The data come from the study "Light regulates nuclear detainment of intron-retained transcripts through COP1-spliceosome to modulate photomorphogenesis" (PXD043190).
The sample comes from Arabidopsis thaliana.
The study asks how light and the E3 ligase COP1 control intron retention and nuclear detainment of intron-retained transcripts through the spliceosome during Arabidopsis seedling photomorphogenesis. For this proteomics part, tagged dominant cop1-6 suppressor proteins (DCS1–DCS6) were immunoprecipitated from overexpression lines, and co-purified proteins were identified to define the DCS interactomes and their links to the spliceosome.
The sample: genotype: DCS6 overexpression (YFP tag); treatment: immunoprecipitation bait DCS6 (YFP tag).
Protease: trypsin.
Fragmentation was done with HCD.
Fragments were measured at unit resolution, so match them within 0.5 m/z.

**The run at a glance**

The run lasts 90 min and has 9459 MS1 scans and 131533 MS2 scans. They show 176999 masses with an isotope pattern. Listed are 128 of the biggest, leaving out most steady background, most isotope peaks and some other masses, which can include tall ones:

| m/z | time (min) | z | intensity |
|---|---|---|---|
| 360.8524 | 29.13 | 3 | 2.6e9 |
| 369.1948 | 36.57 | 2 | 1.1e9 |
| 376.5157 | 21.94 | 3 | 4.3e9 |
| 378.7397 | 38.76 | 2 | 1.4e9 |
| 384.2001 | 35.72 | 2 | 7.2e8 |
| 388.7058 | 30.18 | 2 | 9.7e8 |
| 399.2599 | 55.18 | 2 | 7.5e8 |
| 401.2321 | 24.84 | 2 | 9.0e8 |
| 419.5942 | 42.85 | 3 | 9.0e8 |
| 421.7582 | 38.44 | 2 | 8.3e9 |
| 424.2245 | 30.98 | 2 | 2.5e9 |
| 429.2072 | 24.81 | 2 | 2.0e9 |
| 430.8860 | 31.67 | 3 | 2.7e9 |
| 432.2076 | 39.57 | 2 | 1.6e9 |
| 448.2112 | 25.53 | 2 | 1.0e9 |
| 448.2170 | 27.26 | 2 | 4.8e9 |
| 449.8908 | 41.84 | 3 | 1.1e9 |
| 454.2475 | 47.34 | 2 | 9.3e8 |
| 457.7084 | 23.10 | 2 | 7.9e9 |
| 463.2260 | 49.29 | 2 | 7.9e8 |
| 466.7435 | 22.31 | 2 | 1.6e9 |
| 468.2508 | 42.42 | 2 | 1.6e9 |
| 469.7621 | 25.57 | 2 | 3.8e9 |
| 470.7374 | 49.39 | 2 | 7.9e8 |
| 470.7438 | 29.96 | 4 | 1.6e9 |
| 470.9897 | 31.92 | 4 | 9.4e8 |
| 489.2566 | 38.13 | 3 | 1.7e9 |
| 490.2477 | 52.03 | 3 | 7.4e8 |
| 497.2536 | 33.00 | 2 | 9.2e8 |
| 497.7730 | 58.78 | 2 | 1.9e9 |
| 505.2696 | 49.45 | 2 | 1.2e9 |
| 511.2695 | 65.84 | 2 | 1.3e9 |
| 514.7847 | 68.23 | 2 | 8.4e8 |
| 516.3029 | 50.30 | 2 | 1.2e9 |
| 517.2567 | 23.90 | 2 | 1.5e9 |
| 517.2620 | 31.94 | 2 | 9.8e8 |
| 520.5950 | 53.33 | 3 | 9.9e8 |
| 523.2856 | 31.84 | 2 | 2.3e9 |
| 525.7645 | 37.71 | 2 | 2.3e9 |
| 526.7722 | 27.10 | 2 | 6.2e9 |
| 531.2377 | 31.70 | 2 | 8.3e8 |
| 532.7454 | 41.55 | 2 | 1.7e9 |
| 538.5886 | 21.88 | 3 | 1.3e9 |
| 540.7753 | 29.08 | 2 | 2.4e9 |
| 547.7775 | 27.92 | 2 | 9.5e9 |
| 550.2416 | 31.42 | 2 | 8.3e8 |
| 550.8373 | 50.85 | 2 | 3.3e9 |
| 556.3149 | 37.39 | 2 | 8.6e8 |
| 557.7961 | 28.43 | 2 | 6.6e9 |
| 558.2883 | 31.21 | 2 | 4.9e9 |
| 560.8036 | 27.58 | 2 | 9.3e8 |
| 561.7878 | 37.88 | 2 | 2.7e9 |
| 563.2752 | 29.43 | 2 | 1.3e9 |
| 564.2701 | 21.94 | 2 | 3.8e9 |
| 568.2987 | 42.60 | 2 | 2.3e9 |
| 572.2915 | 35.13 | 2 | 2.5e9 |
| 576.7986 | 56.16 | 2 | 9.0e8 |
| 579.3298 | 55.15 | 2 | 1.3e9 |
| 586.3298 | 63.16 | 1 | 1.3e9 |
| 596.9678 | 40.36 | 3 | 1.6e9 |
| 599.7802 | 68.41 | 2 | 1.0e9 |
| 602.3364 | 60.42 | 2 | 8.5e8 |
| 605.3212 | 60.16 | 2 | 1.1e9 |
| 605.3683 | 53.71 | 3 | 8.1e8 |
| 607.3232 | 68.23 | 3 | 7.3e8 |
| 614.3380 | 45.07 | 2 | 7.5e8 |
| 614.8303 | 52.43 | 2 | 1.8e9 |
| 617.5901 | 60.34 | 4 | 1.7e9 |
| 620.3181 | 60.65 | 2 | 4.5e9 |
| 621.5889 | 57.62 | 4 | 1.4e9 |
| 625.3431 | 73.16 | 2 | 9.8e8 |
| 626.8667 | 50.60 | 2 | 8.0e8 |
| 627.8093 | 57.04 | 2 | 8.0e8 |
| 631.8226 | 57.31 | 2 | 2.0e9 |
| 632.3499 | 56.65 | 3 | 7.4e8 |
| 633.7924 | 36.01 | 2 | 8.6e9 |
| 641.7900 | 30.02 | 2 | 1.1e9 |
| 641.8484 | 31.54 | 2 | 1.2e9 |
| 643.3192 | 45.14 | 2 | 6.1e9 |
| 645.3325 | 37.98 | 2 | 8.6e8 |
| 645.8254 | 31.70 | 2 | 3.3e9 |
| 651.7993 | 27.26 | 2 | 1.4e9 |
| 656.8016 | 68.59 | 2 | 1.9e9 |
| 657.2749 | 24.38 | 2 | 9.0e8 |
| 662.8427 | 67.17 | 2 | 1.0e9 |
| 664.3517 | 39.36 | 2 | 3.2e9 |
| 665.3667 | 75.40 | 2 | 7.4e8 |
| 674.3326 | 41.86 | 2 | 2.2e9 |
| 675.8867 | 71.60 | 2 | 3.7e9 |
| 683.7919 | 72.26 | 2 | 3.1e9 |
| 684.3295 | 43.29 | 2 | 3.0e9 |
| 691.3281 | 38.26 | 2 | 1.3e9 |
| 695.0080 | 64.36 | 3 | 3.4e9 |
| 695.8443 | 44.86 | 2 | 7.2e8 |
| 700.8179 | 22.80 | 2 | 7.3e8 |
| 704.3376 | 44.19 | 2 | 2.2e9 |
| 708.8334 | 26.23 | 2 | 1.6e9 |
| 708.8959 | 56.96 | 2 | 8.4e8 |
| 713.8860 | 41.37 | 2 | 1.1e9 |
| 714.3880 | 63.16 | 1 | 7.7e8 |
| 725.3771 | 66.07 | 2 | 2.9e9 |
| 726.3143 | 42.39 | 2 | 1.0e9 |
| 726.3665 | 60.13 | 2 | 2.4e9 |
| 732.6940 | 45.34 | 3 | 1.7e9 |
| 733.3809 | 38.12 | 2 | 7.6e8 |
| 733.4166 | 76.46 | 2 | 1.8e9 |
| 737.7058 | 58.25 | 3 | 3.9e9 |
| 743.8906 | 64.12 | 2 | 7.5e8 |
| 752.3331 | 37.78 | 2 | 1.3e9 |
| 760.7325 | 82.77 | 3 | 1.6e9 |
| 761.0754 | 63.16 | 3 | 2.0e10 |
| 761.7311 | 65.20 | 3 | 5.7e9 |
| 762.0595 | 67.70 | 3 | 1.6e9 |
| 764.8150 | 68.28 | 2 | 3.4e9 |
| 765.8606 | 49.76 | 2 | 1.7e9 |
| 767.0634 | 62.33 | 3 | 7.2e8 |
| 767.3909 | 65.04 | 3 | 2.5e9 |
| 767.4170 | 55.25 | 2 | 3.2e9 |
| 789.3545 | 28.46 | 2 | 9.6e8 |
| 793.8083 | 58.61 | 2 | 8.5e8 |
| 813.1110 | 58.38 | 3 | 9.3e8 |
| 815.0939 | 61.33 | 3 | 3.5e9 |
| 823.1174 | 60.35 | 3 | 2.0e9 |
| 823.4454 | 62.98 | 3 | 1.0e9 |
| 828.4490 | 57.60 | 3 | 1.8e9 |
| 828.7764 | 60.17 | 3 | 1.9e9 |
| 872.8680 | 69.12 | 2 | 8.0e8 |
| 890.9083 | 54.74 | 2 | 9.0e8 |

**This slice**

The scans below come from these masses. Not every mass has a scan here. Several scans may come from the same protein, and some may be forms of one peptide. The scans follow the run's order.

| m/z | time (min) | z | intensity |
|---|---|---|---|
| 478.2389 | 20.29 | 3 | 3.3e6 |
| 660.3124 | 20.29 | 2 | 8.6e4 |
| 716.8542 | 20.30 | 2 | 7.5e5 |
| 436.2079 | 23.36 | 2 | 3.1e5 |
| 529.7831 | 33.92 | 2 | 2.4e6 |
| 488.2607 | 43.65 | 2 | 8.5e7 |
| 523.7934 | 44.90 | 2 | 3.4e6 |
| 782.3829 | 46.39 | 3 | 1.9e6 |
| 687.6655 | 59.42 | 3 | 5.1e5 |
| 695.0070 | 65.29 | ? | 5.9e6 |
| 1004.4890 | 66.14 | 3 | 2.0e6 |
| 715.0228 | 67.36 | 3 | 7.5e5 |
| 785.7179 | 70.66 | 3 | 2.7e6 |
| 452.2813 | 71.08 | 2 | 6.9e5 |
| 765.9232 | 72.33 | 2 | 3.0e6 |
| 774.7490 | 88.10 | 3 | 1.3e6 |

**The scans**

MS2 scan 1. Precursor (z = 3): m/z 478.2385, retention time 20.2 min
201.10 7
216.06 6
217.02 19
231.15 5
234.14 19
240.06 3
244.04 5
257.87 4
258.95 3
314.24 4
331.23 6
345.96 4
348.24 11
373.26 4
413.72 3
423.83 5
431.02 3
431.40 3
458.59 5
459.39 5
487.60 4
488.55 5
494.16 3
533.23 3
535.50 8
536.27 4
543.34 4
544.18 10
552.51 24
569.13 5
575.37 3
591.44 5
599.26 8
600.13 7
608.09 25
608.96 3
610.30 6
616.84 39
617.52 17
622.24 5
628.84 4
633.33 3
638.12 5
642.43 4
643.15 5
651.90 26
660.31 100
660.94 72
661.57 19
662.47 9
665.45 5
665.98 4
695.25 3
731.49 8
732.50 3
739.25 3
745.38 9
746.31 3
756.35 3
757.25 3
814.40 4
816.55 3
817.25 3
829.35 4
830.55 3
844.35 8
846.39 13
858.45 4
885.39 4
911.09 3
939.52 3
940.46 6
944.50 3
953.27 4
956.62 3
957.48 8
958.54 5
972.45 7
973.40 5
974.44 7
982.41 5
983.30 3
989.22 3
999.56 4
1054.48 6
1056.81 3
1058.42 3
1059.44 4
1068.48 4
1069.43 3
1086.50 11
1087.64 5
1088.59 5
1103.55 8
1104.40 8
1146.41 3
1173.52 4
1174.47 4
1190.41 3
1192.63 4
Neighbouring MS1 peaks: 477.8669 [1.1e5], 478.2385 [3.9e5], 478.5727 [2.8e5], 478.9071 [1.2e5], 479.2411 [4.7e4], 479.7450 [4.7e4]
Ion assignments: 234.14 is y2, 348.24 is y3, 575.37 is y5, 731.49 is y6, 846.39 is y7, 974.44 is y8, 1103.55 is y9, 552.51 is y9^2, 616.84 is y10^2, 660.31 is y11^2, 201.10 is b2, 858.45 is b7, 957.48 is b8, 217.02 is y2-NH3, 1086.50 is y9-NH3, 732.50 is y6 13C, 958.54 is b8 13C, 1087.64 is y9-NH3 13C
Likeliest peptide: LSEEQDRVQNSK (prob. 99%)
Source protein: SRM102 (srm102, Q9FYB2)

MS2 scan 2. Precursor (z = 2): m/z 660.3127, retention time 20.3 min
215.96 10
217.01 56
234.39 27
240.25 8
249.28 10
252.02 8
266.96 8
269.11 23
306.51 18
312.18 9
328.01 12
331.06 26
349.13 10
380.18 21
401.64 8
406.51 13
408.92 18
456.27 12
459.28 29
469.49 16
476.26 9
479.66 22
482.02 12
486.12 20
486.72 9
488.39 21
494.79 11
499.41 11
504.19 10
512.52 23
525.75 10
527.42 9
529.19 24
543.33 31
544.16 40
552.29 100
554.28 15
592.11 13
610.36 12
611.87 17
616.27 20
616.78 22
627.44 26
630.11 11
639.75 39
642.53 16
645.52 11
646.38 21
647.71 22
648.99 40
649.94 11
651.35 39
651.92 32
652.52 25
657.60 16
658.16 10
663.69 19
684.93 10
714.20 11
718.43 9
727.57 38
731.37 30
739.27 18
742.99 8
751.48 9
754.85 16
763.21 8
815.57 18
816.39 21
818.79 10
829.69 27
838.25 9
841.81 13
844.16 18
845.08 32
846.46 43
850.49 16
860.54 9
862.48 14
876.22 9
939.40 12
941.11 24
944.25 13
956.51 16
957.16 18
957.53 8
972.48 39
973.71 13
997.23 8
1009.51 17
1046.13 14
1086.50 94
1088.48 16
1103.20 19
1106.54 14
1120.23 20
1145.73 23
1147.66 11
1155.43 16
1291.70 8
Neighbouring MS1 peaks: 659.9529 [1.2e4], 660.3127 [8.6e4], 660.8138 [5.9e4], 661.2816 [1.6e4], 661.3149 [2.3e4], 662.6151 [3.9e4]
Compared with scan 1, the neutral mass is about 113.08 Da lighter. The two peak together, so the shorter may have broken off the longer in the ion source. Shared peaks include scan 1's y6, y7, y9^2 and y10^2.
Ion assignments: 476.26 is y4, 731.37 is y6, 846.46 is y7, 552.29 is y9^2, 616.78 is y10^2, 217.01 is b2, 972.48 is b8, 1086.50 is b9, 459.28 is y4-NH3, 956.51 is y8-H2O, 456.27 is b4-H2O, 651.35 is p-H2O^2
Likeliest peptide: SEEQDRVQNSK (prob. 99%)
Source protein: SRM102 (srm102, Q9FYB2)

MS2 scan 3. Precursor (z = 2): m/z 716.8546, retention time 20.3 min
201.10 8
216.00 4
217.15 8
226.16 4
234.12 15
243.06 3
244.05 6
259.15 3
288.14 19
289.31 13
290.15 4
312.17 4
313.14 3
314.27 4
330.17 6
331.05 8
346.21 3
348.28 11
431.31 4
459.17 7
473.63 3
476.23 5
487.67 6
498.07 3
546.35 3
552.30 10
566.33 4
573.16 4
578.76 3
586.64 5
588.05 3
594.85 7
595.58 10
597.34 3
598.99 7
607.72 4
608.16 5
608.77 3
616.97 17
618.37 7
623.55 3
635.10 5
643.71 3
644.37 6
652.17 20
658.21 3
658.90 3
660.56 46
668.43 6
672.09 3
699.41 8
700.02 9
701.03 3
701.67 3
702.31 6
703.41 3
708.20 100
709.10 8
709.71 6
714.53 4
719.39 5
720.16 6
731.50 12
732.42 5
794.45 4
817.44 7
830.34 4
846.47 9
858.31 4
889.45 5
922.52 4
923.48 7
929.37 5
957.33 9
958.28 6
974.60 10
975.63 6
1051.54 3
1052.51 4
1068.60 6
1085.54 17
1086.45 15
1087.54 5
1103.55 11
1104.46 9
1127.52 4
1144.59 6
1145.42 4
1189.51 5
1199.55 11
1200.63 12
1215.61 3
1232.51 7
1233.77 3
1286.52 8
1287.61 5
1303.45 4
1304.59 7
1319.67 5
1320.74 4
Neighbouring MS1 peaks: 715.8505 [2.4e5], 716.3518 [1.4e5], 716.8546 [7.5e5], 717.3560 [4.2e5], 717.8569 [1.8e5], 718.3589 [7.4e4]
Same neutral mass as scan 1, in a different charge state and at about the same time. Recurring here: scan 1's y3, y6, y7, y8, y9, y9^2, y10^2 and y11^2.
Ion assignments: 234.12 is y2, 348.28 is y3, 476.23 is y4, 731.50 is y6, 846.47 is y7, 974.60 is y8, 1103.55 is y9, 552.30 is y9^2, 1232.51 is y10, 616.97 is y10^2, 1319.67 is y11, 660.56 is y11^2, 201.10 is b2, 459.17 is b4, 702.31 is b6, 858.31 is b7, 957.33 is b8, 1085.54 is b9, 1199.55 is b10, 1286.52 is b11, 217.15 is y2-NH3, 1215.61 is y10-NH3, 312.17 is b3-H2O, 1068.60 is b9-NH3, 431.31 is a4, 708.20 is p-H2O^2, 703.41 is b6 13C, 732.42 is y6 13C, 958.28 is b8 13C, 975.63 is y8 13C, 1104.46 is y9 13C, 1287.61 is b11 13C, 1320.74 is y11 13C
Likeliest peptide: LSEEQDRVQNSK (prob. 99%)
Source protein: SRM102 (srm102, Q9FYB2)

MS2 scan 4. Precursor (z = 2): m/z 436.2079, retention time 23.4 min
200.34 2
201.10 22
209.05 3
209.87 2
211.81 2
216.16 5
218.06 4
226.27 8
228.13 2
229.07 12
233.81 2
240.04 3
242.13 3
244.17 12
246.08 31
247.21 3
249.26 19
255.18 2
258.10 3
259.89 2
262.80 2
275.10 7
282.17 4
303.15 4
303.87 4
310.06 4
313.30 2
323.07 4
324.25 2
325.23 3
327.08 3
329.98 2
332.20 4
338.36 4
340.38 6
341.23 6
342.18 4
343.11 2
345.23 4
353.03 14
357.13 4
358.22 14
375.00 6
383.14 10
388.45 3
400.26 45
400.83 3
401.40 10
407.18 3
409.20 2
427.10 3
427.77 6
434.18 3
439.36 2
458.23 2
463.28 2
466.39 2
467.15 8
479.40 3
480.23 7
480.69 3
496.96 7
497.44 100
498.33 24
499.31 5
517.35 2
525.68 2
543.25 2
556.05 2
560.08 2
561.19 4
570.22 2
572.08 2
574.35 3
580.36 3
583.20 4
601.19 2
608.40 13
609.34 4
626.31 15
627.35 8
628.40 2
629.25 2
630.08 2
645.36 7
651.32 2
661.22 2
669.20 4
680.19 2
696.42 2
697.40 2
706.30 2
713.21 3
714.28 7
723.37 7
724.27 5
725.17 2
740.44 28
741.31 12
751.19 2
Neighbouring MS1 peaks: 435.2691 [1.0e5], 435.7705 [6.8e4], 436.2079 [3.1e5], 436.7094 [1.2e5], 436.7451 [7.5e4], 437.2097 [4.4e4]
Ion assignments: 626.31 is y5, 740.44 is y6, 246.08 is b2, 497.44 is b4, 249.26 is b4^2, 358.22 is y3-NH3, 608.40 is y5-H2O, 228.13 is b2-H2O, 229.07 is b2-NH3, 218.06 is a2, 332.20 is a3, 498.33 is b4 13C, 627.35 is y5 13C, 741.31 is y6 13C
Likeliest peptide: MNNHDIK (prob. 25%)
Source protein: Beta-fructofuranosidase, insoluble isoenzyme CWINV4 (CWINV4, Q8W413), if the peptide is right

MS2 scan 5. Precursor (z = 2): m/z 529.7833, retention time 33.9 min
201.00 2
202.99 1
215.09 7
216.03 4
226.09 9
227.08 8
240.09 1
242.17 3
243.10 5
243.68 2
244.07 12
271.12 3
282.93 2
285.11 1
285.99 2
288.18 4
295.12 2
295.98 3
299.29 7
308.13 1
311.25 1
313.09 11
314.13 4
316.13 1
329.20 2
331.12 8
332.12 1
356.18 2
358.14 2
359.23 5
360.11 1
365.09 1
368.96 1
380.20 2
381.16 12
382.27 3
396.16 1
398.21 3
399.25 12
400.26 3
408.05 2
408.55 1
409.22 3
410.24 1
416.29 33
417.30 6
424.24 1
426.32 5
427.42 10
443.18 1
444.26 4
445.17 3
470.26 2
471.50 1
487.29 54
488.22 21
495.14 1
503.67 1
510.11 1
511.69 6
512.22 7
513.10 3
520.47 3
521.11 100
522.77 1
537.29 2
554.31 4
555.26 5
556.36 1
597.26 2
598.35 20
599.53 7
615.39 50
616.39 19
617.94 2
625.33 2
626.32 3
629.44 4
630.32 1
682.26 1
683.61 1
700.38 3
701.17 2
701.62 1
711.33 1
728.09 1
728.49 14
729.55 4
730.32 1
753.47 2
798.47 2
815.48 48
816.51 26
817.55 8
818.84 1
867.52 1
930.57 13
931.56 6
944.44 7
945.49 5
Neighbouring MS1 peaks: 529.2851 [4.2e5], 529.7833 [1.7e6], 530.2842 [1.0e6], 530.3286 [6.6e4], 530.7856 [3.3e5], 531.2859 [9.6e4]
Ion assignments: 288.18 is y2, 359.23 is y3, 416.29 is y4, 487.29 is y5, 615.39 is y6, 728.49 is y7, 815.48 is y8, 930.57 is y9, 244.07 is b2, 331.12 is b3, 444.26 is b4, 700.38 is b7, 271.12 is y2-NH3, 398.21 is y4-H2O, 470.26 is y5-NH3, 598.35 is y6-NH3, 798.47 is y8-NH3, 226.09 is b2-H2O, 313.09 is b3-H2O, 426.32 is b4-H2O, 554.31 is b5-H2O, 555.26 is b5-NH3, 625.33 is b6-H2O, 626.32 is b6-NH3, 753.47 is b8-H2O, 399.25 is y4-NH3 or y8-H2O^2, 521.11 is p-H2O^2, 360.11 is y3 13C, 417.30 is y4 13C, 488.22 is y5 13C, 556.36 is b5-NH3 13C, 599.53 is y6-NH3 13C, 616.39 is y6 13C, 729.55 is y7 13C, 816.51 is y8 13C, 931.56 is y9 13C
Likeliest peptide: QDSLQAGALR (prob. 99%)
Source protein: GLABRA2 expression modulator (GEM, Q8S8F8)

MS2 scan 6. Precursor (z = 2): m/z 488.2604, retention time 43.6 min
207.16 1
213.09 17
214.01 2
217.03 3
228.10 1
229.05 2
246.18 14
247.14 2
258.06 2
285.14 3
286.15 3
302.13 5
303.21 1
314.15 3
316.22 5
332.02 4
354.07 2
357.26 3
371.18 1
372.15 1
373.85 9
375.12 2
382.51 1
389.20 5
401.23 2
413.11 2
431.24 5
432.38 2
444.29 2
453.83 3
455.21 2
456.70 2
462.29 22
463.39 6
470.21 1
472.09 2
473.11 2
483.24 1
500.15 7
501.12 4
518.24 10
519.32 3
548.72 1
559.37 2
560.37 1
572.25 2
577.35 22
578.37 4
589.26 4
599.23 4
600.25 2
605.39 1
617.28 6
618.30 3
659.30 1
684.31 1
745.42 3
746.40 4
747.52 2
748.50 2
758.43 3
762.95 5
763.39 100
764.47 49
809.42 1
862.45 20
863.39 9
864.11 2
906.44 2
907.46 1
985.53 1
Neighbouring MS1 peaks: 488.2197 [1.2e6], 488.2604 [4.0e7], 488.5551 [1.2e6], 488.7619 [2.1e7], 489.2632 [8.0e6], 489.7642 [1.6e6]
Ion assignments: 246.18 is y2, 375.12 is y3, 462.29 is y4, 577.35 is y5, 763.39 is y6, 862.45 is y7, 213.09 is b2, 357.26 is y3-H2O, 745.42 is y6-H2O, 746.40 is y6-NH3, 463.39 is y4 13C, 578.37 is y5 13C, 747.52 is y6-NH3 13C, 764.47 is y6 13C, 863.39 is y7 13C
Likeliest peptide: IVWDSEVK (prob. 99%)
Source protein: ATP synthase epsilon chain, chloroplastic (atpE, P09468)

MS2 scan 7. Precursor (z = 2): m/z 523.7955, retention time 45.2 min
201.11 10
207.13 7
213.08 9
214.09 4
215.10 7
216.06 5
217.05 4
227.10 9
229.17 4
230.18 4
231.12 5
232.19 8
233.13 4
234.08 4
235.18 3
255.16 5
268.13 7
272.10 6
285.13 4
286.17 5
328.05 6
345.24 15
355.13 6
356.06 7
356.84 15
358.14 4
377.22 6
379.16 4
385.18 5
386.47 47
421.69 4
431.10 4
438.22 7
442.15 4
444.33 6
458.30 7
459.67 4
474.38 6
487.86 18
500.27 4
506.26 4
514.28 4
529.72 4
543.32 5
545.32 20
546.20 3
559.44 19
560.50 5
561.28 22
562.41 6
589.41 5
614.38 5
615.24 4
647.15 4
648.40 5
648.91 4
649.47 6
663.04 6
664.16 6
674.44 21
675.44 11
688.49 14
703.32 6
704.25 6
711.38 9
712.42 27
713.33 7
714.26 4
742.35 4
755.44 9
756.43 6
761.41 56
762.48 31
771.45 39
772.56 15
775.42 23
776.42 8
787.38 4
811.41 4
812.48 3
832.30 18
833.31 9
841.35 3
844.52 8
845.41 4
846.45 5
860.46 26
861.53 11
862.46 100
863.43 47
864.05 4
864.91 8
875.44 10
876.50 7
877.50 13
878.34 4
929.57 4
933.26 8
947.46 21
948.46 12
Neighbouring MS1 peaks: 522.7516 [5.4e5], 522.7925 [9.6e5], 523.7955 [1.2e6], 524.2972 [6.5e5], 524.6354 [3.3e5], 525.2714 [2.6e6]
Ion assignments: 232.19 is y2, 345.24 is y3, 458.30 is y4, 559.44 is y5, 688.49 is y6, 775.42 is y7, 862.46 is y8, 272.10 is b3, 215.10 is y2-NH3, 561.28 is a6, 844.52 is a9 or y8-H2O, 560.50 is y5 13C, 776.42 is y7 13C, 863.43 is y8 13C
Likeliest peptide: AISSETLLGR (prob. 99%)
Source protein: Uncharacterized oxidoreductase At1g06690, chloroplastic (At1g06690, Q94A68)

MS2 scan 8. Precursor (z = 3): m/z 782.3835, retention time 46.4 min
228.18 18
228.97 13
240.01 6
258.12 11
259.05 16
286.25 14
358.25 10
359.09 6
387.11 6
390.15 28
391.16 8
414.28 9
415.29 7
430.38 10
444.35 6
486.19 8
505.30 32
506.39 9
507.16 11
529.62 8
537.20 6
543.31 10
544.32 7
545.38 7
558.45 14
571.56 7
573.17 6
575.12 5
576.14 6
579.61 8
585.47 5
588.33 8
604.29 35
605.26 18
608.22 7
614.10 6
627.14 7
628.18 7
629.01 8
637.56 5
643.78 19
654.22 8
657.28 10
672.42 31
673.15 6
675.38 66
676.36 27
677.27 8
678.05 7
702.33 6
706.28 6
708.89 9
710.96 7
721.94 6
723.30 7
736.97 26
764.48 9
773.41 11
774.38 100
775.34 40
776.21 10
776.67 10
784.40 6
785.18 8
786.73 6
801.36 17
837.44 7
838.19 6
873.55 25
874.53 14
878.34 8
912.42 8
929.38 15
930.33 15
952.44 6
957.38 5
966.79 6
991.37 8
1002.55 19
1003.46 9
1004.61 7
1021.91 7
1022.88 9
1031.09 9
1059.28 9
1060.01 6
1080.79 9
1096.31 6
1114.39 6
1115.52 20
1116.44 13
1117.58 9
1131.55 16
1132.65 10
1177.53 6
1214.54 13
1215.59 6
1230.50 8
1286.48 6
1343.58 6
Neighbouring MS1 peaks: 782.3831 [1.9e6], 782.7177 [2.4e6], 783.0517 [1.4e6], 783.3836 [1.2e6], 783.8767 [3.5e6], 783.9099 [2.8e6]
Ion assignments: 390.15 is y4, 505.30 is y5, 604.29 is y6, 675.38 is y7, 774.38 is y8, 873.55 is y9, 1002.55 is y10, 1131.55 is y11, 1230.50 is y12, 708.89 is y14^2, 773.41 is y15^2, 837.44 is y16^2, 286.25 is b3, 414.28 is b4, 543.31 is b5, 929.38 is b8, 1115.52 is b10, 558.45 is b10^2, 1214.54 is b11, 1343.58 is b12, 736.97 is b13^2, 259.05 is y2-NH3, 657.28 is y7-H2O, 764.48 is y15-H2O^2, 654.22 is b6-H2O, 258.12 is a3 or y2-H2O, 672.42 is b12^2 or b6, 776.67 is p-H2O^3, 391.16 is y4 13C, 506.39 is y5 13C, 605.26 is y6 13C, 676.36 is y7 13C, 775.34 is y8 13C, 874.53 is y9 13C, 1003.46 is y10 13C, 1116.44 is b10 13C, 1132.65 is y11 13C, 1215.59 is b11 13C
Likeliest peptide: SVVQEEKEGEVEEVVAVDGGEK (prob. 99%)
Source protein: Ribosomal protein L1p/L10e family (T20N10_10, Q9LXT5)

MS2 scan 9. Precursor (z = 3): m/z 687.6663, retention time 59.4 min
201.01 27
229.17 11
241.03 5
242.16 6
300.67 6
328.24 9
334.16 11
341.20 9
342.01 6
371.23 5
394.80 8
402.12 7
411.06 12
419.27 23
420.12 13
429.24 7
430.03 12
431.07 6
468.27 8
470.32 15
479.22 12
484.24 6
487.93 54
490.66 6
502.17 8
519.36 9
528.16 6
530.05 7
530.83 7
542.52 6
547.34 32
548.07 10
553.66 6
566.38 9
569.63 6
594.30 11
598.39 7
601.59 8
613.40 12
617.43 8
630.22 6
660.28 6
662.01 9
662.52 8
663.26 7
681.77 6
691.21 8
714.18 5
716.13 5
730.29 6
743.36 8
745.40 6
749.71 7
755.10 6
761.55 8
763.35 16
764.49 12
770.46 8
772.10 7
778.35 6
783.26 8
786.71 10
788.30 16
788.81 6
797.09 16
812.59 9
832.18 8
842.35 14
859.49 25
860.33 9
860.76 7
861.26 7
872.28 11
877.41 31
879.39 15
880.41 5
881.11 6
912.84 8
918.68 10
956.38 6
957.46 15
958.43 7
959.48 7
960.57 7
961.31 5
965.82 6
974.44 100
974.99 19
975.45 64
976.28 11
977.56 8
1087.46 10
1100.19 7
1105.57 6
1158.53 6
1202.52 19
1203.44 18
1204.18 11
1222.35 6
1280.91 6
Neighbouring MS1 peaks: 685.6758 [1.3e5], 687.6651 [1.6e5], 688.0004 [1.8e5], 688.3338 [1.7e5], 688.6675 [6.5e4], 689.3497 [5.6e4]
Ion assignments: 419.27 is y3, 547.34 is y4, 763.35 is y6, 877.41 is y7, 974.44 is y8, 487.93 is y8^2, 1105.57 is y9, 1202.52 is y10, 341.20 is b3, 470.32 is b4, 617.43 is b5, 788.30 is b7, 394.80 is b7^2, 859.49 is b8, 479.22 is b9^2, 745.40 is y6-H2O, 957.46 is y8-NH3, 770.46 is b7-H2O, 842.35 is b8-NH3, 1087.46 is b10 or y9-H2O, 860.33 is b8 13C, 958.43 is y8-NH3 13C
Likeliest peptide: VLQEFNGAPMPNTDQPFR (prob. 99%)
Source protein: Polyadenylate-binding protein RBP47C' (RBP47C', Q9SX80)

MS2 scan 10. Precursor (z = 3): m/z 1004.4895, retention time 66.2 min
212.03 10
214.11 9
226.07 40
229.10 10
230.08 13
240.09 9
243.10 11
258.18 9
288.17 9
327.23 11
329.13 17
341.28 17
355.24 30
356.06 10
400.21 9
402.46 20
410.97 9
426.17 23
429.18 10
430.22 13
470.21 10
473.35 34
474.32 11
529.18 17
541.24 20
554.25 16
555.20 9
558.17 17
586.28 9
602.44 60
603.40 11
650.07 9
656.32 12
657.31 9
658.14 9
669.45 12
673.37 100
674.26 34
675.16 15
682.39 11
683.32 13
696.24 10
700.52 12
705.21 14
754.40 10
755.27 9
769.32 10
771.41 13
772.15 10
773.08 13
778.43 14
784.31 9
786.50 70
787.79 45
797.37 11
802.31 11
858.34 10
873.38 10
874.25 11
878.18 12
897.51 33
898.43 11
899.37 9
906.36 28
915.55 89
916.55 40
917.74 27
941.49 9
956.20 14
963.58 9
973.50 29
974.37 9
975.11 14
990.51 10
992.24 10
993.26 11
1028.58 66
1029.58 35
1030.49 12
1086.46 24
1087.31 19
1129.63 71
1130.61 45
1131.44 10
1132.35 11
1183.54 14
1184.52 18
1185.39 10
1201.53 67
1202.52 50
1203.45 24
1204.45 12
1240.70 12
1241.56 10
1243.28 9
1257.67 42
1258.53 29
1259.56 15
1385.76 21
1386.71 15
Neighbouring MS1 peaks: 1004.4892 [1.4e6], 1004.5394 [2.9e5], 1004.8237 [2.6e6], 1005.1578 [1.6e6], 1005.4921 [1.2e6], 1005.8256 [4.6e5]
Ion assignments: 288.17 is y2, 473.35 is y4, 602.44 is y5, 673.37 is y6, 786.50 is y7, 915.55 is y8, 1028.58 is y9, 1129.63 is y10, 1257.67 is y11, 1385.76 is y12, 963.58 is y17^2, 214.11 is b2, 329.13 is b3, 400.21 is b4, 529.18 is b5, 771.41 is b7, 858.34 is b8, 973.50 is b9, 1086.46 is b10, 1201.53 is b11, 778.43 is b14^2, 878.18 is b16^2, 656.32 is y6-NH3, 1240.70 is y11-NH3, 1183.54 is b11-H2O, 1184.52 is b11-NH3, 474.32 is y4 13C, 603.40 is y5 13C, 674.26 is y6 13C, 916.55 is y8 13C, 974.37 is b9 13C, 1029.58 is y9 13C, 1087.31 is b10 13C, 1130.61 is y10 13C, 1185.39 is b11-NH3 13C, 1202.52 is b11 13C, 1241.56 is y11-NH3 13C, 1258.53 is y11 13C, 1386.71 is y12 13C
Likeliest peptide: VNDAEKNSDIDPQEAQQTLEIAEANLR (prob. 99%)
Source protein: ATP synthase epsilon chain, chloroplastic (atpE, P09468)

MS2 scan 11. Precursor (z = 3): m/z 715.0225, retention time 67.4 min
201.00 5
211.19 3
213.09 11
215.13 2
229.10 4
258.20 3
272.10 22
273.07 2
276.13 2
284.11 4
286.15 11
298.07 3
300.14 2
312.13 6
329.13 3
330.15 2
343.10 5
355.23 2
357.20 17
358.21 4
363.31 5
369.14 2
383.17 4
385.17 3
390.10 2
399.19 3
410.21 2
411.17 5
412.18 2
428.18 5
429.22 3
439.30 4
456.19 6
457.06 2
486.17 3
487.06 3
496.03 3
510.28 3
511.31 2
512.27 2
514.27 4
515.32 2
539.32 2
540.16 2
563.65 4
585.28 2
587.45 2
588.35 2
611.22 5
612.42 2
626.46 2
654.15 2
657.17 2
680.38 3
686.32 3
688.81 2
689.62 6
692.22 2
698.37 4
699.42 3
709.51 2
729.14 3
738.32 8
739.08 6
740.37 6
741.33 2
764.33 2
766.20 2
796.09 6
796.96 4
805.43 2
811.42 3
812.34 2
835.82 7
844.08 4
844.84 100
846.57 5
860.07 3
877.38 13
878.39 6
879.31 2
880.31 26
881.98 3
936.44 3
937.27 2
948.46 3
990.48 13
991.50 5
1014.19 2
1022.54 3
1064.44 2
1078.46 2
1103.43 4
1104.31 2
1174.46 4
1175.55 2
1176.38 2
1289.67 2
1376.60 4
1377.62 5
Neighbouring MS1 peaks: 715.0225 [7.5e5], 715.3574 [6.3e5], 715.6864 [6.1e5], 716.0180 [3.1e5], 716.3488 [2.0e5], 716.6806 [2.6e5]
Ion assignments: 363.31 is y3, 510.28 is y4, 611.22 is y5, 740.37 is y6, 877.38 is y7, 990.48 is y8, 1289.67 is y11, 1376.60 is y12, 738.32 is y13^2, 844.84 is y15^2, 880.31 is y16^2, 936.44 is y17^2, 272.10 is b3, 385.17 is b4, 456.19 is b5, 357.20 is a4, 457.06 is b5 13C, 741.33 is y6 13C, 878.39 is y7 13C, 991.50 is y8 13C
Likeliest peptide: VGDLAPDVSDALLHETFSEK (prob. 99%)
Source protein: Polyadenylate-binding protein RBP47C' (RBP47C', Q9SX80)

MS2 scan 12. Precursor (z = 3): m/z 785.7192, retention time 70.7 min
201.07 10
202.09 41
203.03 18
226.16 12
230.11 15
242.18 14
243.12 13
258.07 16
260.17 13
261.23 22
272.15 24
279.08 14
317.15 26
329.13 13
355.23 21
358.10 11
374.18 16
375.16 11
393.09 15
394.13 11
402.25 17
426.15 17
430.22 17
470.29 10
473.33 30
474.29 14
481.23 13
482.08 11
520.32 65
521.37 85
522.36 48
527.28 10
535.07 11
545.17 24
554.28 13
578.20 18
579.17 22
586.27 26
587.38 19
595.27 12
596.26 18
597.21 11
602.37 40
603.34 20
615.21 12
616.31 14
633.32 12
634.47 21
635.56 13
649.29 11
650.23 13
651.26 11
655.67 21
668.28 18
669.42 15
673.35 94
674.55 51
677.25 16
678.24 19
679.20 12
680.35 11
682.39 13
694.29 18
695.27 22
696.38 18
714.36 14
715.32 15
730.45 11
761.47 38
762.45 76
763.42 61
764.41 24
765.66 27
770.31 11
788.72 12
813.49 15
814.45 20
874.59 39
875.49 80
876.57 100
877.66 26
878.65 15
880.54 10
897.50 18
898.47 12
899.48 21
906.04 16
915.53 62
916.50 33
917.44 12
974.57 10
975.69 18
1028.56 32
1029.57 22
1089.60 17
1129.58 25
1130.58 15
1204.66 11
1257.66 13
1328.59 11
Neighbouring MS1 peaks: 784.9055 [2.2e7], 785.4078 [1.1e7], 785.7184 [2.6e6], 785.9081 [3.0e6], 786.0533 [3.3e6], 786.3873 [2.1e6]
Compared with scan 10, the neutral mass is about 656.31 Da lighter. The peaks in common include scan 10's y4, y5, y6, y8, y9, y10 and y11. Moved by the same mass: that scan's b8 to 202.09 (b2 here), b9 to 317.15 (b3 here), b10 to 430.22 (b4 here), b11 to 545.17 (b5 here).
Ion assignments: 402.25 is y3, 473.33 is y4, 602.37 is y5, 673.35 is y6, 915.53 is y8, 1028.56 is y9, 1129.58 is y10, 1257.66 is y11, 906.04 is y16^2, 202.09 is b2, 317.15 is b3, 430.22 is b4, 545.17 is b5, 770.31 is b7, 899.48 is b8, 603.34 is y5 13C, 916.50 is y8 13C, 1029.57 is y9 13C, 1130.58 is y10 13C
Likeliest peptide: NSDIDPQEAQQTLEIAEANLR (prob. 99%)
Source protein: ATP synthase epsilon chain, chloroplastic (atpE, P09468)

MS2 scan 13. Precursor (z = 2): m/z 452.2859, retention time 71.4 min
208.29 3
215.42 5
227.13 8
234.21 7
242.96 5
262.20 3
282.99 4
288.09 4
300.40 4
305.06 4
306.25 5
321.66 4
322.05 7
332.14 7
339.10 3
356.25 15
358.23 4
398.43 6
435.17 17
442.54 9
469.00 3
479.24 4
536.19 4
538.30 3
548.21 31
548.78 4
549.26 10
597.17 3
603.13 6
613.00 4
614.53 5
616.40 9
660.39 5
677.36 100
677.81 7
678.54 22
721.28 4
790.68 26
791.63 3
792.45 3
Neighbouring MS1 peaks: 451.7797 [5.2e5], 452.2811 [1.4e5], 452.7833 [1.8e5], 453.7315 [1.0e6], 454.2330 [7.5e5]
Ion assignments: 322.05 is y2, 435.17 is y3, 548.21 is y4, 677.36 is y5, 790.68 is y6, 227.13 is b2, 356.25 is b3, 305.06 is y2-NH3, 660.39 is y5-NH3, 791.63 is y6 13C
Likeliest peptide: LLELLFR (prob. 90%)
Source protein: Translation initiation factor IF3-1, mitochondrial (IF3-1, Q6NLP2)

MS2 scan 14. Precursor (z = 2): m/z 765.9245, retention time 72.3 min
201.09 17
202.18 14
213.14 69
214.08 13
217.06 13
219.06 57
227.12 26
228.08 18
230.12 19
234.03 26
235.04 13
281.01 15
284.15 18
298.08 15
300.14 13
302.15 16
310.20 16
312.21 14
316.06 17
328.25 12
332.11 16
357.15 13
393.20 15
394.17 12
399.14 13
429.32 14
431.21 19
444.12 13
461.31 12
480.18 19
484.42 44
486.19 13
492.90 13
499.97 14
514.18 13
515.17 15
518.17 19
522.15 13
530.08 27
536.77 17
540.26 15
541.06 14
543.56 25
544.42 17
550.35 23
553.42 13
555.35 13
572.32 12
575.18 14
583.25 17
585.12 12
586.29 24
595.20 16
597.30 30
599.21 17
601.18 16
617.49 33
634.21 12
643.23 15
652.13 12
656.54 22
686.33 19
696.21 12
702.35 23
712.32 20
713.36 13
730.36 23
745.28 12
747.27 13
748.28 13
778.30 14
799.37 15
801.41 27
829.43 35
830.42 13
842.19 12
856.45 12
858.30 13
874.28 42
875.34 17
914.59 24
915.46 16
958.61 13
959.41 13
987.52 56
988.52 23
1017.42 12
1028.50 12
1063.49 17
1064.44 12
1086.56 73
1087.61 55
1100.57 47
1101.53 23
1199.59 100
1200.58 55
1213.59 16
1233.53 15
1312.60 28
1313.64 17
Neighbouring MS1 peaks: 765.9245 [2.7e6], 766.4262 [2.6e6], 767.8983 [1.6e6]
Ion assignments: 219.06 is y2, 332.11 is y3, 1017.42 is y9, 213.14 is b2, 399.14 is b3, 514.18 is b4, 601.18 is b5, 730.36 is b6, 829.43 is b7, 1086.56 is b9, 1199.59 is b10, 1312.60 is b11, 201.09 is y2-H2O, 583.25 is b5-H2O, 712.32 is b6-H2O, 702.35 is y6 or a6, 801.41 is y7 or a7, 830.42 is b7 13C, 1087.61 is b9 13C, 1200.58 is b10 13C, 1313.64 is b11 13C
Likeliest peptide: IVWDSEVKEIILS (prob. 99%)
Source protein: ATP synthase epsilon chain, chloroplastic (atpE, P09468)

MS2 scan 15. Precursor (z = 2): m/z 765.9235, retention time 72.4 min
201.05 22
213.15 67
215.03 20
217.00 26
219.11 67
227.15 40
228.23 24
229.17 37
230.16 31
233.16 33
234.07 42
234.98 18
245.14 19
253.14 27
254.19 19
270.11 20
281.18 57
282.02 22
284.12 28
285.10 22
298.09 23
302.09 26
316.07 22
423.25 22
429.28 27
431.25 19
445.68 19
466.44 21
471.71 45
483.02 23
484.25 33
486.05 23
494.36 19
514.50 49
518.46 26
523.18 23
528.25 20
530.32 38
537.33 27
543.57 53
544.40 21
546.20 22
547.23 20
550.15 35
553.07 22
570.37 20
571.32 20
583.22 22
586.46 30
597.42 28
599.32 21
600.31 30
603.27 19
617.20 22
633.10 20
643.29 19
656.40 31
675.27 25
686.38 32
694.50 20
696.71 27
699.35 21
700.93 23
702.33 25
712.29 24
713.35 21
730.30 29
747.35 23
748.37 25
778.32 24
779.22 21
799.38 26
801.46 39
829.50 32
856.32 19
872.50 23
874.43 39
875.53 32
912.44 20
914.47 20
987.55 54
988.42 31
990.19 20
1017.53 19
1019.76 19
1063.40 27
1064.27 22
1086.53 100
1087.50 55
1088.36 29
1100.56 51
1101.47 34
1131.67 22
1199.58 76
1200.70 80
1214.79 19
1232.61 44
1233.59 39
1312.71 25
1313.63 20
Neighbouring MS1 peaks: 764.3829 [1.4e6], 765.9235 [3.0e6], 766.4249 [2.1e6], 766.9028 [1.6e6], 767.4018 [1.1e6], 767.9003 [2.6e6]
The same precursor as scan 14 and at about the same time. The peaks in common include that scan's b2, b6, b7, b9, b10, b11, y2 and y9.
Ion assignments: 219.11 is y2, 702.33 is y6, 801.46 is y7, 1017.53 is y9, 213.15 is b2, 730.30 is b6, 829.50 is b7, 1086.53 is b9, 1199.58 is b10, 1312.71 is b11, 583.22 is b5-H2O, 712.29 is b6-H2O, 1087.50 is b9 13C, 1313.63 is b11 13C
Likeliest peptide: IVWDSEVKEIILS (prob. 99%)
Source protein: ATP synthase epsilon chain, chloroplastic (atpE, P09468)

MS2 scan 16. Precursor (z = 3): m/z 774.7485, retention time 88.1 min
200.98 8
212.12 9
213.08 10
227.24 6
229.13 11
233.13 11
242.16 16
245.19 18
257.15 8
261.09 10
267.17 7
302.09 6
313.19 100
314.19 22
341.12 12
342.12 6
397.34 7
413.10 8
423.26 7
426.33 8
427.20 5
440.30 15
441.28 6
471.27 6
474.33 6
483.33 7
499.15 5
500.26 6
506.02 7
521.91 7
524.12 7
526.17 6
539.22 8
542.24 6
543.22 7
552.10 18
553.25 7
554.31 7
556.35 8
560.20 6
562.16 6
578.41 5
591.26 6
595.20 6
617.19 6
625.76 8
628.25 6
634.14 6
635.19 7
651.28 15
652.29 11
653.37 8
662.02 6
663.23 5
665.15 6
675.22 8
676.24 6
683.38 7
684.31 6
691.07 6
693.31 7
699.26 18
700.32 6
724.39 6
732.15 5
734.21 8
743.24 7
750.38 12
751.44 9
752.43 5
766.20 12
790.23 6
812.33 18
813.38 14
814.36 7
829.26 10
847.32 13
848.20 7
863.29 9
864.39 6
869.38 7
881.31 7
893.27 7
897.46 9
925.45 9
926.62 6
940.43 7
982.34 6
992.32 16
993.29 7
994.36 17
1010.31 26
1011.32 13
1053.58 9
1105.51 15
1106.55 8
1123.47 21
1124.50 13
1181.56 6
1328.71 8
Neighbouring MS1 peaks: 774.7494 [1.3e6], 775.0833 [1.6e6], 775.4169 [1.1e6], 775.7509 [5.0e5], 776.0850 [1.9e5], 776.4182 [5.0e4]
Ion assignments: 245.19 is y2, 897.46 is y8, 242.16 is b2, 313.19 is b3, 426.33 is b4, 683.38 is b6, 812.33 is b7, 925.45 is b8, 1053.58 is b9, 1181.56 is b10, 1328.71 is b11, 926.62 is b8 13C
Likeliest peptide: IQAIQEELQQFPNPNEVVLL (prob. 99%)
Source protein: ATP synthase protein MI25 (ATP4, Q04613)

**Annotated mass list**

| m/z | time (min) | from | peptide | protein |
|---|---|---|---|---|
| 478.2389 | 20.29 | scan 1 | LSEEQDRVQNSK | srm102 |
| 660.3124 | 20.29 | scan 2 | SEEQDRVQNSK | srm102 |
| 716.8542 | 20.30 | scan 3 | LSEEQDRVQNSK | srm102 |
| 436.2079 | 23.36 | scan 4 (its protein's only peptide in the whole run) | MNNHDIK (only a guess) | CWINV4, if the peptide is right (rests on one peptide) |
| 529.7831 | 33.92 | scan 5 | QDSLQAGALR | GEM |
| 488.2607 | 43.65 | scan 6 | IVWDSEVK | atpE |
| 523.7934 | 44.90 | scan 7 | AISSETLLGR | At1g06690 |
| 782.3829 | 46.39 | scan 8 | SVVQEEKEGEVEEVVAVDGGEK | Ribosomal protein L1p/L10e family (Q9LXT5) |
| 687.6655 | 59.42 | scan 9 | VLQEFNGAPMPNTDQPFR | RBP47C' |
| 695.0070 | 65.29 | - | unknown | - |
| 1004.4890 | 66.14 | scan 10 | VNDAEKNSDIDPQEAQQTLEIAEANLR | atpE |
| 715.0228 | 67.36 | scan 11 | VGDLAPDVSDALLHETFSEK | RBP47C' |
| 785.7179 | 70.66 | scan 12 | NSDIDPQEAQQTLEIAEANLR | atpE |
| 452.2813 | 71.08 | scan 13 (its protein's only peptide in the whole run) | LLELLFR | IF3-1 (rests on one peptide) |
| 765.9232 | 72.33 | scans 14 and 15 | IVWDSEVKEIILS | atpE |
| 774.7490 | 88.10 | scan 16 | IQAIQEELQQFPNPNEVVLL | ATP4 |

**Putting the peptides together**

- Scans 1, 2 and 3: 2 peptides of SRM102 (srm102, Q9FYB2). These scans cover residues 663-674 of its 894 residues.
- Scans 6, 10, 12, 14 and 15: 4 peptides of ATP synthase epsilon chain, chloroplastic (atpE, P09468). These scans cover residues 13-25 and 78-104 of its 132 residues.
- Scans 9 and 11: 2 peptides of Polyadenylate-binding protein RBP47C' (RBP47C', Q9SX80). These scans cover residues 162-179 and 203-222 of its 434 residues.